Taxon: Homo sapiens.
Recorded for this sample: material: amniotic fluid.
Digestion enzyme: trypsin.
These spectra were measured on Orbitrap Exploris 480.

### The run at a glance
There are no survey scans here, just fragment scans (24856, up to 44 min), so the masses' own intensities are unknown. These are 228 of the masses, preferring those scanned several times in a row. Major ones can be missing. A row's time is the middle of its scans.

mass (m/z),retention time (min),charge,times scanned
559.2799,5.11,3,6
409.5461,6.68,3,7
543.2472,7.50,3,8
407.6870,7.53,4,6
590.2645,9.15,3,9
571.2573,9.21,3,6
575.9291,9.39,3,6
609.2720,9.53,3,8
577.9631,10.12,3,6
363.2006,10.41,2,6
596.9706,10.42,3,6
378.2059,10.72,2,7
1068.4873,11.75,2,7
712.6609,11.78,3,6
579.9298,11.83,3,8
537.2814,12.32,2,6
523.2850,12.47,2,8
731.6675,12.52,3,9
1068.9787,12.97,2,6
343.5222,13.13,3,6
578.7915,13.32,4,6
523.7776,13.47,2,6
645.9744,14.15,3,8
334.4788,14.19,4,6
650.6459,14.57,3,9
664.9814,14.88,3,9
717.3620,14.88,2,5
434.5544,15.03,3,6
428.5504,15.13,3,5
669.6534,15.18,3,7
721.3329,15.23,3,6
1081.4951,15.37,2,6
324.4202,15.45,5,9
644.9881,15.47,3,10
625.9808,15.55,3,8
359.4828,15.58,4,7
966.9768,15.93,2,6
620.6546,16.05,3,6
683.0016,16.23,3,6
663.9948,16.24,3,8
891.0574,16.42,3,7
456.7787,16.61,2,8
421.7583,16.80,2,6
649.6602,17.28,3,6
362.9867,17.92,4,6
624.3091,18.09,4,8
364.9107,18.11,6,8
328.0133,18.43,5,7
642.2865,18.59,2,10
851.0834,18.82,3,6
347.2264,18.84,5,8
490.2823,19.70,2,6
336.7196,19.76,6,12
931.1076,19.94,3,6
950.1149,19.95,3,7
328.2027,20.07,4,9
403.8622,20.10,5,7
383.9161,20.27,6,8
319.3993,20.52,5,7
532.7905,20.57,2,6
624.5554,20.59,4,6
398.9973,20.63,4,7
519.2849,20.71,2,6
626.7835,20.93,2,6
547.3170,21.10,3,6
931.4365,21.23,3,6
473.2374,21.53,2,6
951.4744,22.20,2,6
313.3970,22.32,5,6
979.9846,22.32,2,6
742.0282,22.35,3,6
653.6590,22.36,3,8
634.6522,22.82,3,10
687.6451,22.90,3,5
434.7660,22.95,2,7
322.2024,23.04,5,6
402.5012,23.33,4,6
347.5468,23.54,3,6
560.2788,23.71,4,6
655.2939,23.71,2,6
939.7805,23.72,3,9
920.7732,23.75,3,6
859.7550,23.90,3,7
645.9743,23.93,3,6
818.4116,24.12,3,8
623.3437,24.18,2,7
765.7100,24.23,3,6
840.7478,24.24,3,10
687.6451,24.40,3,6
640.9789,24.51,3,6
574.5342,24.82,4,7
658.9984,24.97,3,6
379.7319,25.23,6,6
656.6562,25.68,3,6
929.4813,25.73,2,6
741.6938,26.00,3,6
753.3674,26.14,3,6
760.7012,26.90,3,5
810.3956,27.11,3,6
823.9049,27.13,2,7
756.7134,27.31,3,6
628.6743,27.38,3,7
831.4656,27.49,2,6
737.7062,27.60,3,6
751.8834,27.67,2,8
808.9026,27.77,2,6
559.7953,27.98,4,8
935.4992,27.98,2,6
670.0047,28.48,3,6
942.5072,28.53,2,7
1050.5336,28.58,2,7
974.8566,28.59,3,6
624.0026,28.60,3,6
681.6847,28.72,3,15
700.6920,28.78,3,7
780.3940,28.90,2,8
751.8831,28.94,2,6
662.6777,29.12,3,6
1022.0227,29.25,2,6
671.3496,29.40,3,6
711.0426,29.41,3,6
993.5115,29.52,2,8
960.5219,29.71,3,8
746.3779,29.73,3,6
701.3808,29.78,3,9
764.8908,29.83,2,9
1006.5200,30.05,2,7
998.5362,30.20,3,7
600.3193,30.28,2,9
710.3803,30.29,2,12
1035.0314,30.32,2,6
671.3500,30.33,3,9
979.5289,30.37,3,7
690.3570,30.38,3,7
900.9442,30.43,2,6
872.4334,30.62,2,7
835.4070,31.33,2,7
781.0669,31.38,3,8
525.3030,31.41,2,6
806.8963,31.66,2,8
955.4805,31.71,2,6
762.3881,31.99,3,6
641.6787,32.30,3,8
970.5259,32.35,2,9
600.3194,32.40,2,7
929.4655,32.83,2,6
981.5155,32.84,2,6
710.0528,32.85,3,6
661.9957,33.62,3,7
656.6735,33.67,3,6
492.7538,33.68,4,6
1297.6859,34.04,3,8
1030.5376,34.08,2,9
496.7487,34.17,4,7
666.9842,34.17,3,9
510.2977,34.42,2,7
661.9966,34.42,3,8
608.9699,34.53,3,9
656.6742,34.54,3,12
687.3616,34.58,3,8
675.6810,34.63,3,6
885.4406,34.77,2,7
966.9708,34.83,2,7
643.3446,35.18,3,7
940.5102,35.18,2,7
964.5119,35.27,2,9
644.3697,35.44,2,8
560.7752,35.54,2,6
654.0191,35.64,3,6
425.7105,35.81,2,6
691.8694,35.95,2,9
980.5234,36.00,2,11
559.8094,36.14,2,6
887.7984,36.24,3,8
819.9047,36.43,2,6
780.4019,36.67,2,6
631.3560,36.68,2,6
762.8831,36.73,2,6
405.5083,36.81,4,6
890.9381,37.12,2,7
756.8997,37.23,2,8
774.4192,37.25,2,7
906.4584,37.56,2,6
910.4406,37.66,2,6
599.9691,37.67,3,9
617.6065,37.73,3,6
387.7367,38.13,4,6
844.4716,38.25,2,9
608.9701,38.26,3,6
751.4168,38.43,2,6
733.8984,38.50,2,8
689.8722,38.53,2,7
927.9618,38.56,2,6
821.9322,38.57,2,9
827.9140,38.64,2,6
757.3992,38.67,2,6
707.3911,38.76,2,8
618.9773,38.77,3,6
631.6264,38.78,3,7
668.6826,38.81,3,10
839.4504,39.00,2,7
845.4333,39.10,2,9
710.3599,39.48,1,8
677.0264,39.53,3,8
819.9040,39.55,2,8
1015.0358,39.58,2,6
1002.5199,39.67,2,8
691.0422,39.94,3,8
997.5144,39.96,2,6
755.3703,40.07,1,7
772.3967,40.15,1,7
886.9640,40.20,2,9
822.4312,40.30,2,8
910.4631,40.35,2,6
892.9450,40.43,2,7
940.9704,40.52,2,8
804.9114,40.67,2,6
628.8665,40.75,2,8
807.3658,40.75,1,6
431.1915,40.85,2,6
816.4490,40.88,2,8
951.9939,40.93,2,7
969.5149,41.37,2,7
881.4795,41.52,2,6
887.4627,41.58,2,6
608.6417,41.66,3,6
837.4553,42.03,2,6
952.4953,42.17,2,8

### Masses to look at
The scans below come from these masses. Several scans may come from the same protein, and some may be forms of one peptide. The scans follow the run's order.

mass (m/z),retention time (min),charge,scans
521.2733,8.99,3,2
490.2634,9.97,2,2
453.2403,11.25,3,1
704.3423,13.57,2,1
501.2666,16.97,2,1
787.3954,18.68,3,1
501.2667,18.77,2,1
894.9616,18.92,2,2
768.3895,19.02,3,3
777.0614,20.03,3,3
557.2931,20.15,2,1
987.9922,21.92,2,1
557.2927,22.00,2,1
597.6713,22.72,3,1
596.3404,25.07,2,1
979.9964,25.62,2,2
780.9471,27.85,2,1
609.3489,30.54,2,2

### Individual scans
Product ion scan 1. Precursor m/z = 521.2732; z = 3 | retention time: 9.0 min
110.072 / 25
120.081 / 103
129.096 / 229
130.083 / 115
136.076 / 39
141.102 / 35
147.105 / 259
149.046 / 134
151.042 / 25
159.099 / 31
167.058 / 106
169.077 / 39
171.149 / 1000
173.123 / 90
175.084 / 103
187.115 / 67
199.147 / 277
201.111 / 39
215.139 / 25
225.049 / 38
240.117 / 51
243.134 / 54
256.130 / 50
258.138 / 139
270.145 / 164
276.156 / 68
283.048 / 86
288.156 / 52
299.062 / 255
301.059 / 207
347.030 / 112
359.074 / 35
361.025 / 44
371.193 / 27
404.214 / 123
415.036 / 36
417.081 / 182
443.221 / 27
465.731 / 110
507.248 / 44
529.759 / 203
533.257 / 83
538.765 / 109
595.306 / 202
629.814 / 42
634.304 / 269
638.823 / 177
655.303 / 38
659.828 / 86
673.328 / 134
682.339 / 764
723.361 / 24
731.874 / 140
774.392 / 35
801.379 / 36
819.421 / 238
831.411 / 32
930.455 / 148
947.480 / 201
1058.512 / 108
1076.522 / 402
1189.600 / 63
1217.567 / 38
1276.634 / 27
Ions assigned: y2 +EK = 276.156, y4 +GA = 404.214, y5 +E = 533.257, y6 +T = 634.304, y7 +K(+57.02) = 819.421, y8 +Q = 947.480, y9 +E = 1076.522, y9++ = 538.765, y10 +I = 1189.600, y10++ = 595.306, y11 +S = 1276.634, y11++ = 638.823, y12++ +S = 682.339, y13++ +V = 731.874, b2 +VV = 199.147, y8-NH3 = 930.455, y8-NH3++ = 465.731, y9-H2O = 1058.512, y9-H2O++ = 529.759, y11-H2O++ = 629.814, y12-H2O++ = 673.328, y13-NH3++ = 723.361, a2 = 171.149, IE-CO internal = 215.139, IE internal = 243.134, SSI-H2O internal = 270.145, SSI internal = 288.156, IEQ internal = 371.193, EQK(+57.02) internal = 443.221
Candidate peptides: {"VVSSIEQK(+57.02)TEGAEK": 0.90}

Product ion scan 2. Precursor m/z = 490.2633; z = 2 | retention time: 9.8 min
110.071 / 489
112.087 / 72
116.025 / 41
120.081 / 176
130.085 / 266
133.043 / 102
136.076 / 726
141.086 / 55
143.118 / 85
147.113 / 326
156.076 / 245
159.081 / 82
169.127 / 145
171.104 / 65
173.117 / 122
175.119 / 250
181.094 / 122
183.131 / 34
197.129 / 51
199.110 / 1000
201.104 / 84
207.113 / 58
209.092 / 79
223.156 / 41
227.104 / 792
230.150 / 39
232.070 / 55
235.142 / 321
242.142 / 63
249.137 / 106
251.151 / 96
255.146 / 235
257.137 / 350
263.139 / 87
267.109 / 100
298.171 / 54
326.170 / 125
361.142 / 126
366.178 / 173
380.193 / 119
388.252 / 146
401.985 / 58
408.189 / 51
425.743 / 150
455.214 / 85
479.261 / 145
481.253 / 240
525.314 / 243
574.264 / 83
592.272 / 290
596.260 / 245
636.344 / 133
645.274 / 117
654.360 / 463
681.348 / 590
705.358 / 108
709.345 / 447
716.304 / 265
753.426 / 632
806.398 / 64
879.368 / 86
Ions assigned: y1 +K = 147.113, y3 +LQ = 388.252, y4 +H = 525.314, y5 +E = 654.360, y6 +V = 753.426, b2 +(+26.02)-EA = 227.104, b3 +V = 326.170, b4 +E = 455.214, b5 +H = 592.272, b6 +L = 705.358, y1-NH3 = 130.085, y5-H2O = 636.344, b2-H2O = 209.092, b5-H2O = 574.264, a2 = 199.110, a3 = 298.171, precursor-H2O++ = 481.253, HL-CO internal = 223.156, HL internal = 251.151, EH internal = 267.109, VEH internal = 366.178, EHL internal = 380.193, VEHL internal = 479.261, Imm-H = 110.071
Candidate peptides: {"(+26.02)-EAVEHLQK": 0.55}

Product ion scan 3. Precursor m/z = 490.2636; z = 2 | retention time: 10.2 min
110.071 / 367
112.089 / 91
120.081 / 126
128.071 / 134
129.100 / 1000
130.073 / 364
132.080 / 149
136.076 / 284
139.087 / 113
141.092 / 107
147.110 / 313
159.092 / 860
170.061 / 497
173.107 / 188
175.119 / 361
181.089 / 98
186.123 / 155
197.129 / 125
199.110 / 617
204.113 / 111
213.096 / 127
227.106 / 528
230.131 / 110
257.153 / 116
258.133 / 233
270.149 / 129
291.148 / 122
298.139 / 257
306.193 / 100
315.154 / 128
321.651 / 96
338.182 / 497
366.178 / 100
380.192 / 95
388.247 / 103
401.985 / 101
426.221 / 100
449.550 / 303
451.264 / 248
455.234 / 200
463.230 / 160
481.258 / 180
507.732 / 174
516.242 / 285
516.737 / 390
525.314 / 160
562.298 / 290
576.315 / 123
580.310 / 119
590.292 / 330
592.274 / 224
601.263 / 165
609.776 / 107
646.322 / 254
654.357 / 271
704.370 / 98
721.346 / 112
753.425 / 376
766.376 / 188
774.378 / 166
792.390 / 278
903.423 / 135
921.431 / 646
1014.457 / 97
Ions assigned: y1 +K = 147.110, y4 +HLQ = 525.314, y5 +E = 654.357, y6 +V = 753.425, b2 +(+26.02)-EA = 227.106, b5 +VEH = 592.274, a1 = 128.071, a2 = 199.110, precursor-H2O++ = 481.258, VEH internal = 366.178, EHL internal = 380.192, Imm-H = 110.071
Candidate peptides: {"(+26.02)-EAVEHLQK": 0.70}

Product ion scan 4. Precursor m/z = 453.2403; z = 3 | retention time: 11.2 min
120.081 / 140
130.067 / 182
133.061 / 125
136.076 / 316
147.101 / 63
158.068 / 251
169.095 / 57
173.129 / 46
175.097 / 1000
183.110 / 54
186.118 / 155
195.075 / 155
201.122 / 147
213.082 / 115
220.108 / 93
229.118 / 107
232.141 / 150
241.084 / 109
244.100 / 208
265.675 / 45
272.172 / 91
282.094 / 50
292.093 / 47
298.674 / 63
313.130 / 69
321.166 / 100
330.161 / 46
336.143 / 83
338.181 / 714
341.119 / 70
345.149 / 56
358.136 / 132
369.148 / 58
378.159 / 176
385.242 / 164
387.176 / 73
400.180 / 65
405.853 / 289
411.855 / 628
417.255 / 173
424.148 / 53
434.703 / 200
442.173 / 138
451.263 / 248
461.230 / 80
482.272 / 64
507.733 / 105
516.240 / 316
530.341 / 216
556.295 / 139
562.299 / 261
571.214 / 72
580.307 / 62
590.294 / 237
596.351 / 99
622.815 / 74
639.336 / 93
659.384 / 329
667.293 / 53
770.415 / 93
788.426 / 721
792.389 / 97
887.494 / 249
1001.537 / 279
Ions assigned: y2 +GR = 232.141, y3 +K(+57.02) = 417.255, y4 +L = 530.341, y4++ = 265.675, y5 +E = 659.384, y6 +E = 788.426, y7 +V = 887.494, y8 +N = 1001.537, y10++ +DQ = 622.815, b2 +ID = 229.118, y6-H2O = 770.415, y9-H2O++ = 556.295, a2 = 201.122, DQN internal = 358.136
Candidate peptides: {"IDQNVEELK(+57.02)GR": 0.75}

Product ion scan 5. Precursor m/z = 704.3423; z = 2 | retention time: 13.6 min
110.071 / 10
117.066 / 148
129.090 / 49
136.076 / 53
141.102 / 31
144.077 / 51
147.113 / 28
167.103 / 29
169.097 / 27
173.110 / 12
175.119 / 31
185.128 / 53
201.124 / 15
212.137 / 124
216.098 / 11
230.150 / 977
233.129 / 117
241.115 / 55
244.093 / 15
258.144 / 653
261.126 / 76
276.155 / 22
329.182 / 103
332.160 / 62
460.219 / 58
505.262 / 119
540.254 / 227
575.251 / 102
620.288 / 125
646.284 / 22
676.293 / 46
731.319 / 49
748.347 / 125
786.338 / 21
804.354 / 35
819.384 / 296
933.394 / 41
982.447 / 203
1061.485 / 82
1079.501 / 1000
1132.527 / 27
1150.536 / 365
Ions assigned: y1 +K = 147.113, y2 +E = 276.155, y4 +TQ = 505.262, y5 +D = 620.288, y6 +Q = 748.347, y7 +A = 819.384, y8 +Y = 982.447, y9 +P = 1079.501, y9++ = 540.254, y10 +A = 1150.536, b2 +(+57.02)-SL = 258.144, b3 +A = 329.182, b10 = 1132.527, y6-NH3 = 731.319, y9-H2O = 1061.485, a1 = 117.066, a2 = 230.150, AP-CO internal = 141.102, AP internal = 169.097, LA internal = 185.128, QD-CO internal = 216.098, QD internal = 244.093, APY internal = 332.160, PYAQ internal = 460.219, PYAQDT internal = 676.293, Imm-Y = 136.076
Candidate peptides: {"(+57.02)-SLAPYAQDTQEK": 0.55}

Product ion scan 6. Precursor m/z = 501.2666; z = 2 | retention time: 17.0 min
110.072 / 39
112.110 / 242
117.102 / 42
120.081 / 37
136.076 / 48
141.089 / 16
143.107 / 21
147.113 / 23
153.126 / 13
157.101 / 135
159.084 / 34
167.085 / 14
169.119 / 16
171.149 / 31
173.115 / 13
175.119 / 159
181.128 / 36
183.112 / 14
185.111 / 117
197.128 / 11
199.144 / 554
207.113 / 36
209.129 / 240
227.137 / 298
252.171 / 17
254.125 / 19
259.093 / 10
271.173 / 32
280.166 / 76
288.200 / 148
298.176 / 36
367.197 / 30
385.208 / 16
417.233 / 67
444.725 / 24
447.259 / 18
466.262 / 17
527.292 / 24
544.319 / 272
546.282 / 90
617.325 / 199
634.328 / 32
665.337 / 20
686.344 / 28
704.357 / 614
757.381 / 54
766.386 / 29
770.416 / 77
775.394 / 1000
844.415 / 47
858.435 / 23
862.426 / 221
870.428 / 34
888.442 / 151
Ions assigned: y1 +R = 175.119, y2 +L = 288.200, y5 +AEE = 617.325, y6 +S = 704.357, y7 +A = 775.394, y8 +S = 862.426, b2 +(+26.02)-IS = 227.137, b3 +A = 298.176, b4 +S = 385.208, y2-NH3 = 271.173, y6-H2O = 686.344, y7-H2O = 757.381, y8-H2O = 844.415, b2-H2O = 209.129, b3-H2O = 280.166, b4-H2O = 367.197, a1 = 112.110, a2 = 199.144, EE internal = 259.093
Candidate peptides: {"(+26.02)-ISASAEELR": 0.40}

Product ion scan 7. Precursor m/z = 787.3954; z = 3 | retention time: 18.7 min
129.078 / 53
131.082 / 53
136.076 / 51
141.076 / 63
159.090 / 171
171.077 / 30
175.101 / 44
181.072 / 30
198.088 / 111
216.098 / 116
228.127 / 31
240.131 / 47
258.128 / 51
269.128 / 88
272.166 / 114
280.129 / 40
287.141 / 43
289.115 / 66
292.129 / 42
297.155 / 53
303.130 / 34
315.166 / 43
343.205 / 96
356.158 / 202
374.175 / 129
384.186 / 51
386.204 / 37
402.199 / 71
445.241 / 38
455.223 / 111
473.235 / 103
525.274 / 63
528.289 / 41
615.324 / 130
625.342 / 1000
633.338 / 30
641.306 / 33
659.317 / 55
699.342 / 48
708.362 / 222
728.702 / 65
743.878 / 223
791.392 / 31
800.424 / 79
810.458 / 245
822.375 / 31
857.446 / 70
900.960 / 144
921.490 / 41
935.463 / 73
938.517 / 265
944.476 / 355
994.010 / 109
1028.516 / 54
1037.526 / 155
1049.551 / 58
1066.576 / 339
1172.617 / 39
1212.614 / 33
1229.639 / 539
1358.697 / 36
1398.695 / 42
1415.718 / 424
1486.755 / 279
Ions assigned: y3 +APR = 343.205, y5 +GQ = 528.289, y6 +P = 625.342, y7 +K(+57.02) = 810.458, y8 +Q = 938.517, y9 +Q = 1066.576, y10 +Y = 1229.639, y10++ = 615.324, y11 +W = 1415.718, y11++ = 708.362, y12 +A = 1486.755, y12++ = 743.878, y13++ +L = 800.424, y14++ +N = 857.446, y15++ +S = 900.960, y16++ +S = 944.476, y17++ +V = 994.010, y18++ +S = 1037.526, b5 = 473.235, y8-NH3 = 921.490, y9-NH3 = 1049.551, y9-NH3++ = 525.274, y10-NH3 = 1212.614, y11-NH3 = 1398.695, y16-H2O++ = 935.463, y18-H2O++ = 1028.516, b3-H2O = 269.128, b4-H2O = 356.158, b5-H2O = 455.223, a2 = 131.082, a5 = 445.241, SQ-H2O internal = 198.088, SQ internal = 216.098, SSN internal = 289.115, YQ internal = 292.129, QAP internal = 297.155, SQS internal = 303.130, QSV internal = 315.166, SNLA internal = 386.204, SQSV internal = 402.199, Imm-Y = 136.076, Imm-W = 159.090
Candidate peptides: {"ASQSVSSNLAWYQQK(+57.02)PGQAPR": 0.90}

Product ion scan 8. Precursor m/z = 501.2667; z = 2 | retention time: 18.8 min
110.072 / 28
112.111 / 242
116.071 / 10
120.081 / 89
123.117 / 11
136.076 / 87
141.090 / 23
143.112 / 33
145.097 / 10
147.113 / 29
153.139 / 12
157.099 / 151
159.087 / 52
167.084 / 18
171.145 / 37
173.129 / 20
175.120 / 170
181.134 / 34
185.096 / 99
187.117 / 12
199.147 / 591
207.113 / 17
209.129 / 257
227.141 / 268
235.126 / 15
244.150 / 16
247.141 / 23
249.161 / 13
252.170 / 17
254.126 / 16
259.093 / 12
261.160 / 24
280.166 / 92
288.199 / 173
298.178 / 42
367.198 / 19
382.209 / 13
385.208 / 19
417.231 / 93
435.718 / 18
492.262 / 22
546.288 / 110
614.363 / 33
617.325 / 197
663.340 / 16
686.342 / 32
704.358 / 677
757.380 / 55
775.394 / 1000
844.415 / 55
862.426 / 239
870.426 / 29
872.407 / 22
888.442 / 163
Ions assigned: y1 +R = 175.120, y4 +EEL = 546.288, y5 +A = 617.325, y6 +S = 704.358, y7 +A = 775.394, y8 +S = 862.426, b2 +(+26.02)-IS = 227.141, b3 +A = 298.178, b4 +S = 385.208, y6-H2O = 686.342, y7-H2O = 757.380, y8-H2O = 844.415, b2-H2O = 209.129, b3-H2O = 280.166, b4-H2O = 367.198, a1 = 112.111, a2 = 199.147, precursor-H2O++ = 492.262, EE internal = 259.093
Candidate peptides: {"(+26.02)-ISASAEELR": 0.60}

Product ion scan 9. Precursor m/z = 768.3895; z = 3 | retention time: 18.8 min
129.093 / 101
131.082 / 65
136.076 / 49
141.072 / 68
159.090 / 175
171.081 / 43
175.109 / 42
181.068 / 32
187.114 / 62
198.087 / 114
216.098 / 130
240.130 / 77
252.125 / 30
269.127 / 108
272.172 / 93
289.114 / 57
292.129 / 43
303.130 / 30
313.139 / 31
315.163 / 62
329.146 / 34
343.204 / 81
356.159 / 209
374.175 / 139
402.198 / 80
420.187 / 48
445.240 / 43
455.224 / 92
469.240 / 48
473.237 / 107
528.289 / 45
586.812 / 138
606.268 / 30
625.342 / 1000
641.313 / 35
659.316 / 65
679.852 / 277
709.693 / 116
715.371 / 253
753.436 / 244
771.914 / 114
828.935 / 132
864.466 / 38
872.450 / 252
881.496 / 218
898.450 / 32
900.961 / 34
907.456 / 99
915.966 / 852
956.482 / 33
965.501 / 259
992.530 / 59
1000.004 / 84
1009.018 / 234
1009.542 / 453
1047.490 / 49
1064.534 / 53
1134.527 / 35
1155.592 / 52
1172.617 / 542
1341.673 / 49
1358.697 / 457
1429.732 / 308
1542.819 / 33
Against scan 7, the neutral mass is about 57.02 Da lighter. Shared peaks include that scan's b5, y5 and y6. Moved by the same mass, divided by the ion's charge: scan 7's y7 to 753.436, y8 to 881.496, y10 to 1172.617, y10++ to 586.812, y11 to 1358.697.
Ions assigned: y2 +PR = 272.172, y5 +GQA = 528.289, y6 +P = 625.342, y7 +K = 753.436, y8 +Q = 881.496, y10 +YQ = 1172.617, y10++ = 586.812, y11 +W = 1358.697, y11++ = 679.852, y12 +A = 1429.732, y12++ = 715.371, y13 +L = 1542.819, y13++ = 771.914, y14++ +N = 828.935, y15++ +S = 872.450, y16++ +S = 915.966, y17++ +V = 965.501, y18++ +S = 1009.018, b5 = 473.237, y8-NH3 = 864.466, y9-NH3 = 992.530, y10-NH3 = 1155.592, y11-NH3 = 1341.673, y16-NH3++ = 907.456, y18-H2O++ = 1000.004, y19-NH3++ = 1064.534, b3-H2O = 269.127, b4-H2O = 356.159, b5-H2O = 455.224, a2 = 131.082, a5 = 445.240, SQ-H2O internal = 198.087, SQ internal = 216.098, SSN internal = 289.114, YQ internal = 292.129, SQS internal = 303.130, SQSV internal = 402.198, YQQ internal = 420.187, WYQQ internal = 606.268, Imm-Y = 136.076, Imm-W = 159.090
Candidate peptides: {"ASQSVSSNLAWYQQKPGQAPR": 0.99}

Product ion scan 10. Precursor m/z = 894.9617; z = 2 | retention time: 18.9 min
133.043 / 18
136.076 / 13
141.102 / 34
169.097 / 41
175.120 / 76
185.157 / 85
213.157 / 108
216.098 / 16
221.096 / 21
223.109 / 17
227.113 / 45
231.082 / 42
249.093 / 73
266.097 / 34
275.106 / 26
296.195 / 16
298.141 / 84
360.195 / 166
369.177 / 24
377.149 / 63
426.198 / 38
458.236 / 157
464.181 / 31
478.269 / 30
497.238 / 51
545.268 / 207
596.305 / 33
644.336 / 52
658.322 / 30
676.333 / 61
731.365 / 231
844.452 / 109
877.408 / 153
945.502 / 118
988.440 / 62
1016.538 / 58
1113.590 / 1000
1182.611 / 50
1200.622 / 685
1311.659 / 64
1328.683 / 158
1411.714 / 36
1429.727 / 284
Ions assigned: y1 +R = 175.120, y4 +PGE = 458.236, y5 +S = 545.268, y6 +V = 644.336, y7 +S = 731.365, y8 +L = 844.452, y9 +T = 945.502, y10 +A = 1016.538, y11 +P = 1113.590, y12 +S = 1200.622, y13 +Q = 1328.683, y14 +T = 1429.727, b3 +IVM(+15.99) = 360.195, b6 +TQS = 676.333, y12-H2O = 1182.611, y13-NH3 = 1311.659, b3-CH4SO = 296.195, b6-H2O = 658.322, b14-NH3 = 1411.714, PA-CO internal = 141.102, PA internal = 169.097, QS internal = 216.098, M(+15.99)T-CO internal = 221.096, M(+15.99)T internal = 249.093, M(+15.99)TQ internal = 377.149, M(+15.99)TQS internal = 464.181
Candidate peptides: {"IVM(+15.99)TQSPATLSVSPGER": 0.99}

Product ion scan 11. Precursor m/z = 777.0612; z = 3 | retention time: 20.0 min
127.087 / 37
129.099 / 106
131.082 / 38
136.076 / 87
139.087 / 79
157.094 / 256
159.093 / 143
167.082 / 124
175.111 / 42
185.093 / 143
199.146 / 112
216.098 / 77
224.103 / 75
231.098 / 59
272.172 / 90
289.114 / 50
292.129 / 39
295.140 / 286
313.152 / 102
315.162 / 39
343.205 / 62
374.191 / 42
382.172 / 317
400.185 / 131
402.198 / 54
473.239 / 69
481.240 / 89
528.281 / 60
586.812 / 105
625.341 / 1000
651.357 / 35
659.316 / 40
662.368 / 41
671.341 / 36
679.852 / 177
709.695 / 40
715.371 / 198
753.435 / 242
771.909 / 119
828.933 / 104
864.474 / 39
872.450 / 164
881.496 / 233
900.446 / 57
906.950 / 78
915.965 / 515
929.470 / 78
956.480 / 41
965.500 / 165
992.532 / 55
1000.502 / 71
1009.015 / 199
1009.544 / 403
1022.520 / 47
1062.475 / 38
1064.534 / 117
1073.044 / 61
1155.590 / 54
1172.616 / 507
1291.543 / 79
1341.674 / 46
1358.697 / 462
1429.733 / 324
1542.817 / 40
Compared with scan 9, the neutral mass is about 26.02 Da heavier. The peaks in common include that scan's y12++, y13, y13++, y14++, y15++, y16++, y17++ and y18++.
Ions assigned: y2 +PR = 272.172, y3 +A = 343.205, y6 +PGQ = 625.341, y7 +K = 753.435, y8 +Q = 881.496, y10 +YQ = 1172.616, y10++ = 586.812, y11 +W = 1358.697, y11++ = 679.852, y12 +A = 1429.733, y12++ = 715.371, y13 +L = 1542.817, y13++ = 771.909, y14++ +N = 828.933, y15++ +S = 872.450, y16++ +S = 915.965, y17++ +V = 965.500, y18++ +S = 1009.015, y19++ +Q = 1073.044, b2 +(+26.02)-AS = 185.093, b3 +Q = 313.152, b4 +S = 400.185, b9 = 900.446, y8-NH3 = 864.474, y9-NH3 = 992.532, y10-NH3 = 1155.590, y11-NH3 = 1341.674, y11-NH3++ = 671.341, y18-NH3++ = 1000.502, y19-NH3++ = 1064.534, b2-H2O = 167.082, b3-H2O = 295.140, b4-H2O = 382.172, b5-H2O = 481.240, SQ internal = 216.098, SSN internal = 289.114, YQ internal = 292.129, SQSV internal = 402.198, Imm-Y = 136.076, Imm-W = 159.093
Candidate peptides: {"(+26.02)-ASQSVSSNLAWYQQKPGQAPR": 0.85}

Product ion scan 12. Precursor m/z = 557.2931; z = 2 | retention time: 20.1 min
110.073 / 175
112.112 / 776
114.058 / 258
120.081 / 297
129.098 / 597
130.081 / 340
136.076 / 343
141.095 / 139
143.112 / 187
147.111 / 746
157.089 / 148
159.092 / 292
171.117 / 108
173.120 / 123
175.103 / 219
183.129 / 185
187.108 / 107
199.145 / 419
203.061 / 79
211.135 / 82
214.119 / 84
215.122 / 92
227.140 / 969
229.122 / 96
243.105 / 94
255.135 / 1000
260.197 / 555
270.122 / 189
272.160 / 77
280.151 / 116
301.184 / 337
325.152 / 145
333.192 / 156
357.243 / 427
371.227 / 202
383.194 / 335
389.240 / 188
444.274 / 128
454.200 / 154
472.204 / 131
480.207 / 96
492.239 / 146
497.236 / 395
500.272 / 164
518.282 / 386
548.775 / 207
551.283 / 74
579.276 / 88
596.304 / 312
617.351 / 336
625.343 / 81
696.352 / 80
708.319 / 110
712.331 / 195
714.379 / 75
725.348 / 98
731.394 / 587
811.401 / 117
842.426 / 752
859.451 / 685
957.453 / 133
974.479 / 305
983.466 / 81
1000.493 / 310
Ions assigned: y1 +K = 147.111, y2 +L = 260.197, y3 +E = 389.240, y4 +E = 518.282, y5 +V = 617.351, y6 +N = 731.394, y7 +Q = 859.451, y8 +D = 974.479, b2 +(+26.02)-ID = 255.135, b3 +Q = 383.194, b4 +N = 497.236, b5 +V = 596.304, b6 +E = 725.348, y3-H2O = 371.227, y4-H2O = 500.272, y7-NH3 = 842.426, y8-NH3 = 957.453, b4-NH3 = 480.207, b5-NH3 = 579.276, b6-NH3 = 708.319, a1 = 112.112, a2 = 227.140, precursor-NH3++ = 548.775, NV internal = 214.119, NVEE internal = 472.204
Candidate peptides: {"(+26.02)-IDQNVEELK": 0.85}

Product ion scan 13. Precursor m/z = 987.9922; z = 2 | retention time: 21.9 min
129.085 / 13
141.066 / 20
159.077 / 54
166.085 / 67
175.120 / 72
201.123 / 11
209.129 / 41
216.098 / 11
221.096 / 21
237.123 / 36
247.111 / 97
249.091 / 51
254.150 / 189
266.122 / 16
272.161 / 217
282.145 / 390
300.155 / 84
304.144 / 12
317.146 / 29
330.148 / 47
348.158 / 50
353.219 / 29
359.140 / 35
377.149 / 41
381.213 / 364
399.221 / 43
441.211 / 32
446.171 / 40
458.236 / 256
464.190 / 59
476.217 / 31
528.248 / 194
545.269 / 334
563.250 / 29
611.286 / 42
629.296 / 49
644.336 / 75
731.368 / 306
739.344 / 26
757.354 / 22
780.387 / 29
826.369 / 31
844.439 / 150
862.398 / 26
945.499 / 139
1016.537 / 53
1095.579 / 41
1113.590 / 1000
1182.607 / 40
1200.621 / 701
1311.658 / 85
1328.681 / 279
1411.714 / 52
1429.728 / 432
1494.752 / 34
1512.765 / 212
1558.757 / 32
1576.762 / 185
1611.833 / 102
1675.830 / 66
Compared with scan 10, this peptide measures about 186.06 Da heavier. Shared peaks include scan 10's y6, y7, y9, y10, y11, y12, y13 and y14. Shifted by that mass: scan 10's b6 to 862.398 (b8 here).
Ions assigned: y1 +R = 175.120, y4 +PGE = 458.236, y5 +S = 545.269, y6 +V = 644.336, y7 +S = 731.368, y9 +TL = 945.499, y10 +A = 1016.537, y11 +P = 1113.590, y12 +S = 1200.621, y13 +Q = 1328.681, y14 +T = 1429.728, y15 +M(+15.99) = 1576.762, y16 +V = 1675.830, b3 +GEI = 300.155, b4 +V = 399.221, b8 = 862.398, y4-NH3 = 441.211, y11-H2O = 1095.579, y12-H2O = 1182.607, y13-NH3 = 1311.658, y14-H2O = 1411.714, y15-CH4SO = 1512.765, y15-H2O = 1558.757, y16-CH4SO = 1611.833, b3-H2O = 282.145, b4-H2O = 381.213, b5-H2O = 528.248, b6-H2O = 629.296, b7-H2O = 757.354, a2 = 159.077, a3 = 272.161, LS internal = 201.123, QS internal = 216.098, M(+15.99)T-CO internal = 221.096, VM(+15.99) internal = 247.111, M(+15.99)T internal = 249.091, TQS internal = 317.146, VM(+15.99)T-H2O internal = 330.148, VM(+15.99)T internal = 348.158, M(+15.99)TQ-H2O internal = 359.140, M(+15.99)TQ internal = 377.149, VM(+15.99)TQ internal = 476.217
Candidate peptides: {"GEIVM(+15.99)TQSPATLSVSPGER": 0.90, "EGIVM(+15.99)TQSPATLSVSPGER": 0.05}
Two adjacent residues could be the other way round.

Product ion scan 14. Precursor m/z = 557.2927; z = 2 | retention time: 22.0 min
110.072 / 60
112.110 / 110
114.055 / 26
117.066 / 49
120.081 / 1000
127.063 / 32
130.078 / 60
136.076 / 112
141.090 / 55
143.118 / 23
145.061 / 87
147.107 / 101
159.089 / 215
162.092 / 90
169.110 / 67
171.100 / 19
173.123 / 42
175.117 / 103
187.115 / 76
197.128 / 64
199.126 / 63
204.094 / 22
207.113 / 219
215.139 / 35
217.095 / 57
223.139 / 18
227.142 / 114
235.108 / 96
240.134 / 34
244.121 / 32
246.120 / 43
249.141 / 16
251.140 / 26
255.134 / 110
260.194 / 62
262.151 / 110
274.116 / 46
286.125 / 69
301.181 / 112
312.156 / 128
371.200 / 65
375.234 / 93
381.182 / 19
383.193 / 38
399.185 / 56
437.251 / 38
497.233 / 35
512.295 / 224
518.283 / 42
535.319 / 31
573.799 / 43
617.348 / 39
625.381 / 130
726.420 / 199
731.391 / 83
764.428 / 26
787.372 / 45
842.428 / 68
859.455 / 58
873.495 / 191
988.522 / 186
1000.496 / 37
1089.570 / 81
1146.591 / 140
Ions assigned: y2 +LK = 260.194, y4 +EE = 518.283, y5 +V = 617.348, y6 +N = 731.391, y7 +Q = 859.455, b2 +(+26.02)-ID = 255.134, b3 +Q = 383.193, b4 +N = 497.233, y7-NH3 = 842.428, a1 = 112.110, a2 = 227.142
Candidate peptides: {"(+26.02)-IDQNVEELK": 0.35}

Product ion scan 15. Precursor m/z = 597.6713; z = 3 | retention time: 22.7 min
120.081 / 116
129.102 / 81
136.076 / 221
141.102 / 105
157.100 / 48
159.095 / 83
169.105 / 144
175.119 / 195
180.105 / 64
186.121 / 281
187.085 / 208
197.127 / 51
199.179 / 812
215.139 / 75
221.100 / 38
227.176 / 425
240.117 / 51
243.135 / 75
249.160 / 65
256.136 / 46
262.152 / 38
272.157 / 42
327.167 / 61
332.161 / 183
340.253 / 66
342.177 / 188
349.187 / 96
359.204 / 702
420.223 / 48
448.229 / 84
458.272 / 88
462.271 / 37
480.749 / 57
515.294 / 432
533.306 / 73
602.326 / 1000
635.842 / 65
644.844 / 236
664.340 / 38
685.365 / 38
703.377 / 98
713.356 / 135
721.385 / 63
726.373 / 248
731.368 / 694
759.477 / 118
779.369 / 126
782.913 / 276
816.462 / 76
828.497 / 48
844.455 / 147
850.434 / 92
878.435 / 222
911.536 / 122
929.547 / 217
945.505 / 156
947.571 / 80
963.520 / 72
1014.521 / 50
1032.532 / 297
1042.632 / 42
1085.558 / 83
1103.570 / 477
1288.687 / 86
Ions assigned: y1 +R = 175.119, y2 +S = 262.152, y3 +P = 359.204, y3++ = 180.105, y4 +V = 458.272, y5 +G = 515.294, y6 +S = 602.326, y7 +E = 731.368, y8 +L = 844.455, y9 +T = 945.505, y10 +S = 1032.532, y11 +A = 1103.570, y12 +K(+57.02) = 1288.687, y12++ = 644.844, y13++ +Y = 726.373, y14++ +I = 782.913, b2 +LL = 227.176, b6 = 759.477, y3-NH3 = 342.177, y7-H2O = 713.356, y10-H2O = 1014.521, y11-H2O = 1085.558, y12-H2O++ = 635.842, b7-H2O = 828.497, b8-H2O = 929.547, b9-H2O = 1042.632, a2 = 199.179, VP internal = 197.127, TL internal = 215.139, LE internal = 243.135, YK(+57.02) internal = 349.187, YK(+57.02)A internal = 420.223, IYK(+57.02) internal = 462.271, IYK(+57.02)A internal = 533.306, Imm-Y = 136.076
Candidate peptides: {"LLIYK(+57.02)ASTLESGVPSR": 0.90}

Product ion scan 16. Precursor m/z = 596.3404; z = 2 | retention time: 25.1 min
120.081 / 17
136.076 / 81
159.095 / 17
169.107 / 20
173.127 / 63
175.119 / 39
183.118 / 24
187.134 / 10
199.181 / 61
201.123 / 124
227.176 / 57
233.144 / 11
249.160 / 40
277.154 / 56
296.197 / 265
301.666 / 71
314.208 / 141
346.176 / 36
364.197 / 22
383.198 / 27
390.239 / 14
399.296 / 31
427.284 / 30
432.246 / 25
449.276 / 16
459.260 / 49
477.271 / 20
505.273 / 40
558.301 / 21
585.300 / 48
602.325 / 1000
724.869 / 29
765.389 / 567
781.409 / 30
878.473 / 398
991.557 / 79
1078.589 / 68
Ions assigned: y1 +R = 175.119, y5 = 505.273, y6 +P = 602.325, y6++ = 301.666, y7 +Y = 765.389, y7++ = 383.198, y8 +L = 878.473, y9 +I = 991.557, y10 +S = 1078.589, b2 +LS = 201.123, b3 +I = 314.208, y6-NH3 = 585.300, b3-H2O = 296.197, a2 = 173.127, IL-CO internal = 199.181, IL internal = 227.176, LY-CO internal = 249.160, LY internal = 277.154, ILY internal = 390.239, SILY internal = 477.271, Imm-Y = 136.076
Candidate peptides: {"LSILYPATTGR": 0.99}

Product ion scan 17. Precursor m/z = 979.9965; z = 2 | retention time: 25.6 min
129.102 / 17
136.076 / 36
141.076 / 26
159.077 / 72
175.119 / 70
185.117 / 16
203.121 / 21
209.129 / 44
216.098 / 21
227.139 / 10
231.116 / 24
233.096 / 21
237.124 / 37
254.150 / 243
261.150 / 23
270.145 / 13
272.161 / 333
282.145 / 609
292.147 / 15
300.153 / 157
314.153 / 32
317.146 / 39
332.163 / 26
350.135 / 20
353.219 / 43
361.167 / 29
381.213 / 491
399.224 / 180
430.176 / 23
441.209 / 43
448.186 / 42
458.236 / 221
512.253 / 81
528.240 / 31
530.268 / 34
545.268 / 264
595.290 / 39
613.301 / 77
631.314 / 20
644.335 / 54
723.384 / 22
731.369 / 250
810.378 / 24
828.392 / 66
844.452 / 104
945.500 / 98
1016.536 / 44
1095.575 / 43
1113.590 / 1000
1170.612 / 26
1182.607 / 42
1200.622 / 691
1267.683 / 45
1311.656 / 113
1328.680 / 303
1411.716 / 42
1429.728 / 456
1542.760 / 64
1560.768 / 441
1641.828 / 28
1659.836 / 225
Relative to scan 13, this peptide measures about 15.99 Da lighter. The peaks in common include scan 13's y6, y7, y9, y10, y11, y12, y13 and y14. Moved by the same mass: that scan's y15 to 1560.768, y16 to 1659.836.
Ions assigned: y1 +R = 175.119, y4 +PGE = 458.236, y5 +S = 545.268, y6 +V = 644.335, y7 +S = 731.369, y8 +L = 844.452, y9 +T = 945.500, y10 +A = 1016.536, y11 +P = 1113.590, y12 +S = 1200.622, y13 +Q = 1328.680, y14 +T = 1429.728, y15 +M = 1560.768, y16 +V = 1659.836, b3 +GEI = 300.153, b4 +V = 399.224, b5 +M = 530.268, b6 +T = 631.314, y4-NH3 = 441.209, y5-NH3 = 528.240, y11-H2O = 1095.575, y12-H2O = 1182.607, y13-NH3 = 1311.656, y14-H2O = 1411.716, y15-H2O = 1542.760, y16-H2O = 1641.828, b3-H2O = 282.145, b4-H2O = 381.213, b5-H2O = 512.253, b6-H2O = 613.301, b8-H2O = 828.392, a2 = 159.077, a3 = 272.161, VM-CO internal = 203.121, QS internal = 216.098, VM internal = 231.116, MT internal = 233.096, PAT internal = 270.145, VMT-H2O internal = 314.153, TQS internal = 317.146, VMT internal = 332.163, MTQS internal = 448.186
Candidate peptides: {"GEIVMTQSPATLSVSPGER": 0.95}

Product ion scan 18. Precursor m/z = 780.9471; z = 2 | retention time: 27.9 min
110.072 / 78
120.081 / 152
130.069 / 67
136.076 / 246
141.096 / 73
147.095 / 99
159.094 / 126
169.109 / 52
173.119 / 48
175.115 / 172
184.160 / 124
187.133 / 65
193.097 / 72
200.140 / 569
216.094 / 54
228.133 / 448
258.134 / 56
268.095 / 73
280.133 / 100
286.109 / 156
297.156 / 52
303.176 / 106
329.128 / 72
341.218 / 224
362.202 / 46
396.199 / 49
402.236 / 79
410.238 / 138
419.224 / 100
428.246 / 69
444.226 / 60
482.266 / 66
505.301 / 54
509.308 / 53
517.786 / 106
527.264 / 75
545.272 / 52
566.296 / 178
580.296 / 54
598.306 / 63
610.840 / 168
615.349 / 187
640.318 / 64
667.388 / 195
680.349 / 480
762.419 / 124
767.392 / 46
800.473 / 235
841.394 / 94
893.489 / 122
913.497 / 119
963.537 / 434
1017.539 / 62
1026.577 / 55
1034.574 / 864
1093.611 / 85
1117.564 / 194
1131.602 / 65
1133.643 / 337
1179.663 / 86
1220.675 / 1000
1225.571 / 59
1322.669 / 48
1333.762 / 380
Ions assigned: y3 +GAR = 303.176, y6 +NVV = 615.349, y7 +K(+57.02) = 800.473, y8 +Y = 963.537, y8++ = 482.266, y9 +A = 1034.574, y9++ = 517.786, y10 +V = 1133.643, y11 +S = 1220.675, y11++ = 610.840, y12 +L = 1333.762, y12++ = 667.388, b2 +NL = 228.133, b3 +L = 341.218, b4 +S = 428.246, y9-NH3 = 1017.539, b4-H2O = 410.238, b5-H2O = 509.308, a2 = 200.140, Imm-Y = 136.076
Candidate peptides: {"NLLSVAYK(+57.02)NVVGAR": 0.90}

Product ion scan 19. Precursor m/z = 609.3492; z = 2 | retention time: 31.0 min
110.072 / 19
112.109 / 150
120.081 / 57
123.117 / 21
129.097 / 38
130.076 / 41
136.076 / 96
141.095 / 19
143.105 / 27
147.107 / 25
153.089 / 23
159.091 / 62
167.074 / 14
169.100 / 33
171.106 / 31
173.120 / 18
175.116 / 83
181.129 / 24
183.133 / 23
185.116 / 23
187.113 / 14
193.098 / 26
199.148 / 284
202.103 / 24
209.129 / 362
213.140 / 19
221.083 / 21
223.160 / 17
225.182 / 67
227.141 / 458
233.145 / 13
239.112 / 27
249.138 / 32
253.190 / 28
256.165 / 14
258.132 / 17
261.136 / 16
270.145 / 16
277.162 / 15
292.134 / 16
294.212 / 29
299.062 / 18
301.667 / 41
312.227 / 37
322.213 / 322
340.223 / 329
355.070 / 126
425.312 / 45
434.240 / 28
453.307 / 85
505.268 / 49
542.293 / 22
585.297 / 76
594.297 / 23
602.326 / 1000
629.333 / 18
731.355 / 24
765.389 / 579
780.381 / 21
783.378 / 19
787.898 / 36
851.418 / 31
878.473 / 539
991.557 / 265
Against scan 16, the neutral mass is about 26.02 Da heavier. Recurring here: scan 16's y1, y5, y6, y6++, y7, y8 and y9. Moved by the same mass: scan 16's b2 to 227.141, b3 to 340.223.
Ions assigned: y1 +R = 175.116, y4 +TTG = 434.240, y5 +A = 505.268, y6 +P = 602.326, y6++ = 301.667, y7 +Y = 765.389, y8 +L = 878.473, y9 +I = 991.557, b2 +(+26.02)-LS = 227.141, b3 +I = 340.223, b4 +L = 453.307, y6-NH3 = 585.297, b2-H2O = 209.129, b3-H2O = 322.213, a3 = 312.227, a4 = 425.312, PAT internal = 270.145, Imm-Y = 136.076
Candidate peptides: {"(+26.02)-LSILYPATTGR": 0.85}

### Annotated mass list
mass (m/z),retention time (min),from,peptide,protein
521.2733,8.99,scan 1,VVSSIEQK(+57.02)TEGAEK,YWHAZ
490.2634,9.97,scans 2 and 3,(+26.02)-EAVEHLQK (uncertain),"APOA4, if the peptide is right"
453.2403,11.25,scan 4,IDQNVEELK(+57.02)GR (uncertain),"APOA4, if the peptide is right"
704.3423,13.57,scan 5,(+57.02)-SLAPYAQDTQEK (uncertain),"APOA4, if the peptide is right"
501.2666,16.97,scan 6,(+26.02)-ISASAEELR (only a guess),"APOA4, if the peptide is right"
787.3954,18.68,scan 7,ASQSVSSNLAWYQQK(+57.02)PGQAPR,IGKV3-15 (or a close relative)
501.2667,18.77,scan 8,(+26.02)-ISASAEELR (uncertain),"APOA4, if the peptide is right"
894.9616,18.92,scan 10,IVM(+15.99)TQSPATLSVSPGER,IGKV3-15 (or a close relative)
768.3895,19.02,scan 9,ASQSVSSNLAWYQQKPGQAPR,IGKV3-15 (or a close relative)
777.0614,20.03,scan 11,(+26.02)-ASQSVSSNLAWYQQKPGQAPR,IGKV3-15 (or a close relative)
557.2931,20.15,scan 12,(+26.02)-IDQNVEELK,APOA4
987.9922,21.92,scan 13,GEIVM(+15.99)TQSPATLSVSPGER,IGKV3-15 (or a close relative)
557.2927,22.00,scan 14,(+26.02)-IDQNVEELK (only a guess),"APOA4, if the peptide is right"
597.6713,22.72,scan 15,LLIYK(+57.02)ASTLESGVPSR,-
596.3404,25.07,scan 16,LSILYPATTGR,PRDX6
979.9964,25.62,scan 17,GEIVMTQSPATLSVSPGER,IGKV3-15 (or a close relative)
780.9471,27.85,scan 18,NLLSVAYK(+57.02)NVVGAR,YWHAZ (or a close relative)
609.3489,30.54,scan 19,(+26.02)-LSILYPATTGR,PRDX6

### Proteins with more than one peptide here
- Scans 1 and 18: 2 peptides of 14-3-3 protein zeta/delta (YWHAZ, P63104). These scans cover residues 42-55 and 61-74 of its 245 residues. 1 of the peptides could also come from a close relative.
- Scans 7, 9, 10, 11, 13 and 17: 3 peptides of Immunoglobulin kappa variable 3-15 (IGKV3-15, P01624). These scans cover residues 20-38 and 45-65 of its 115 residues. Each could also come from a close relative.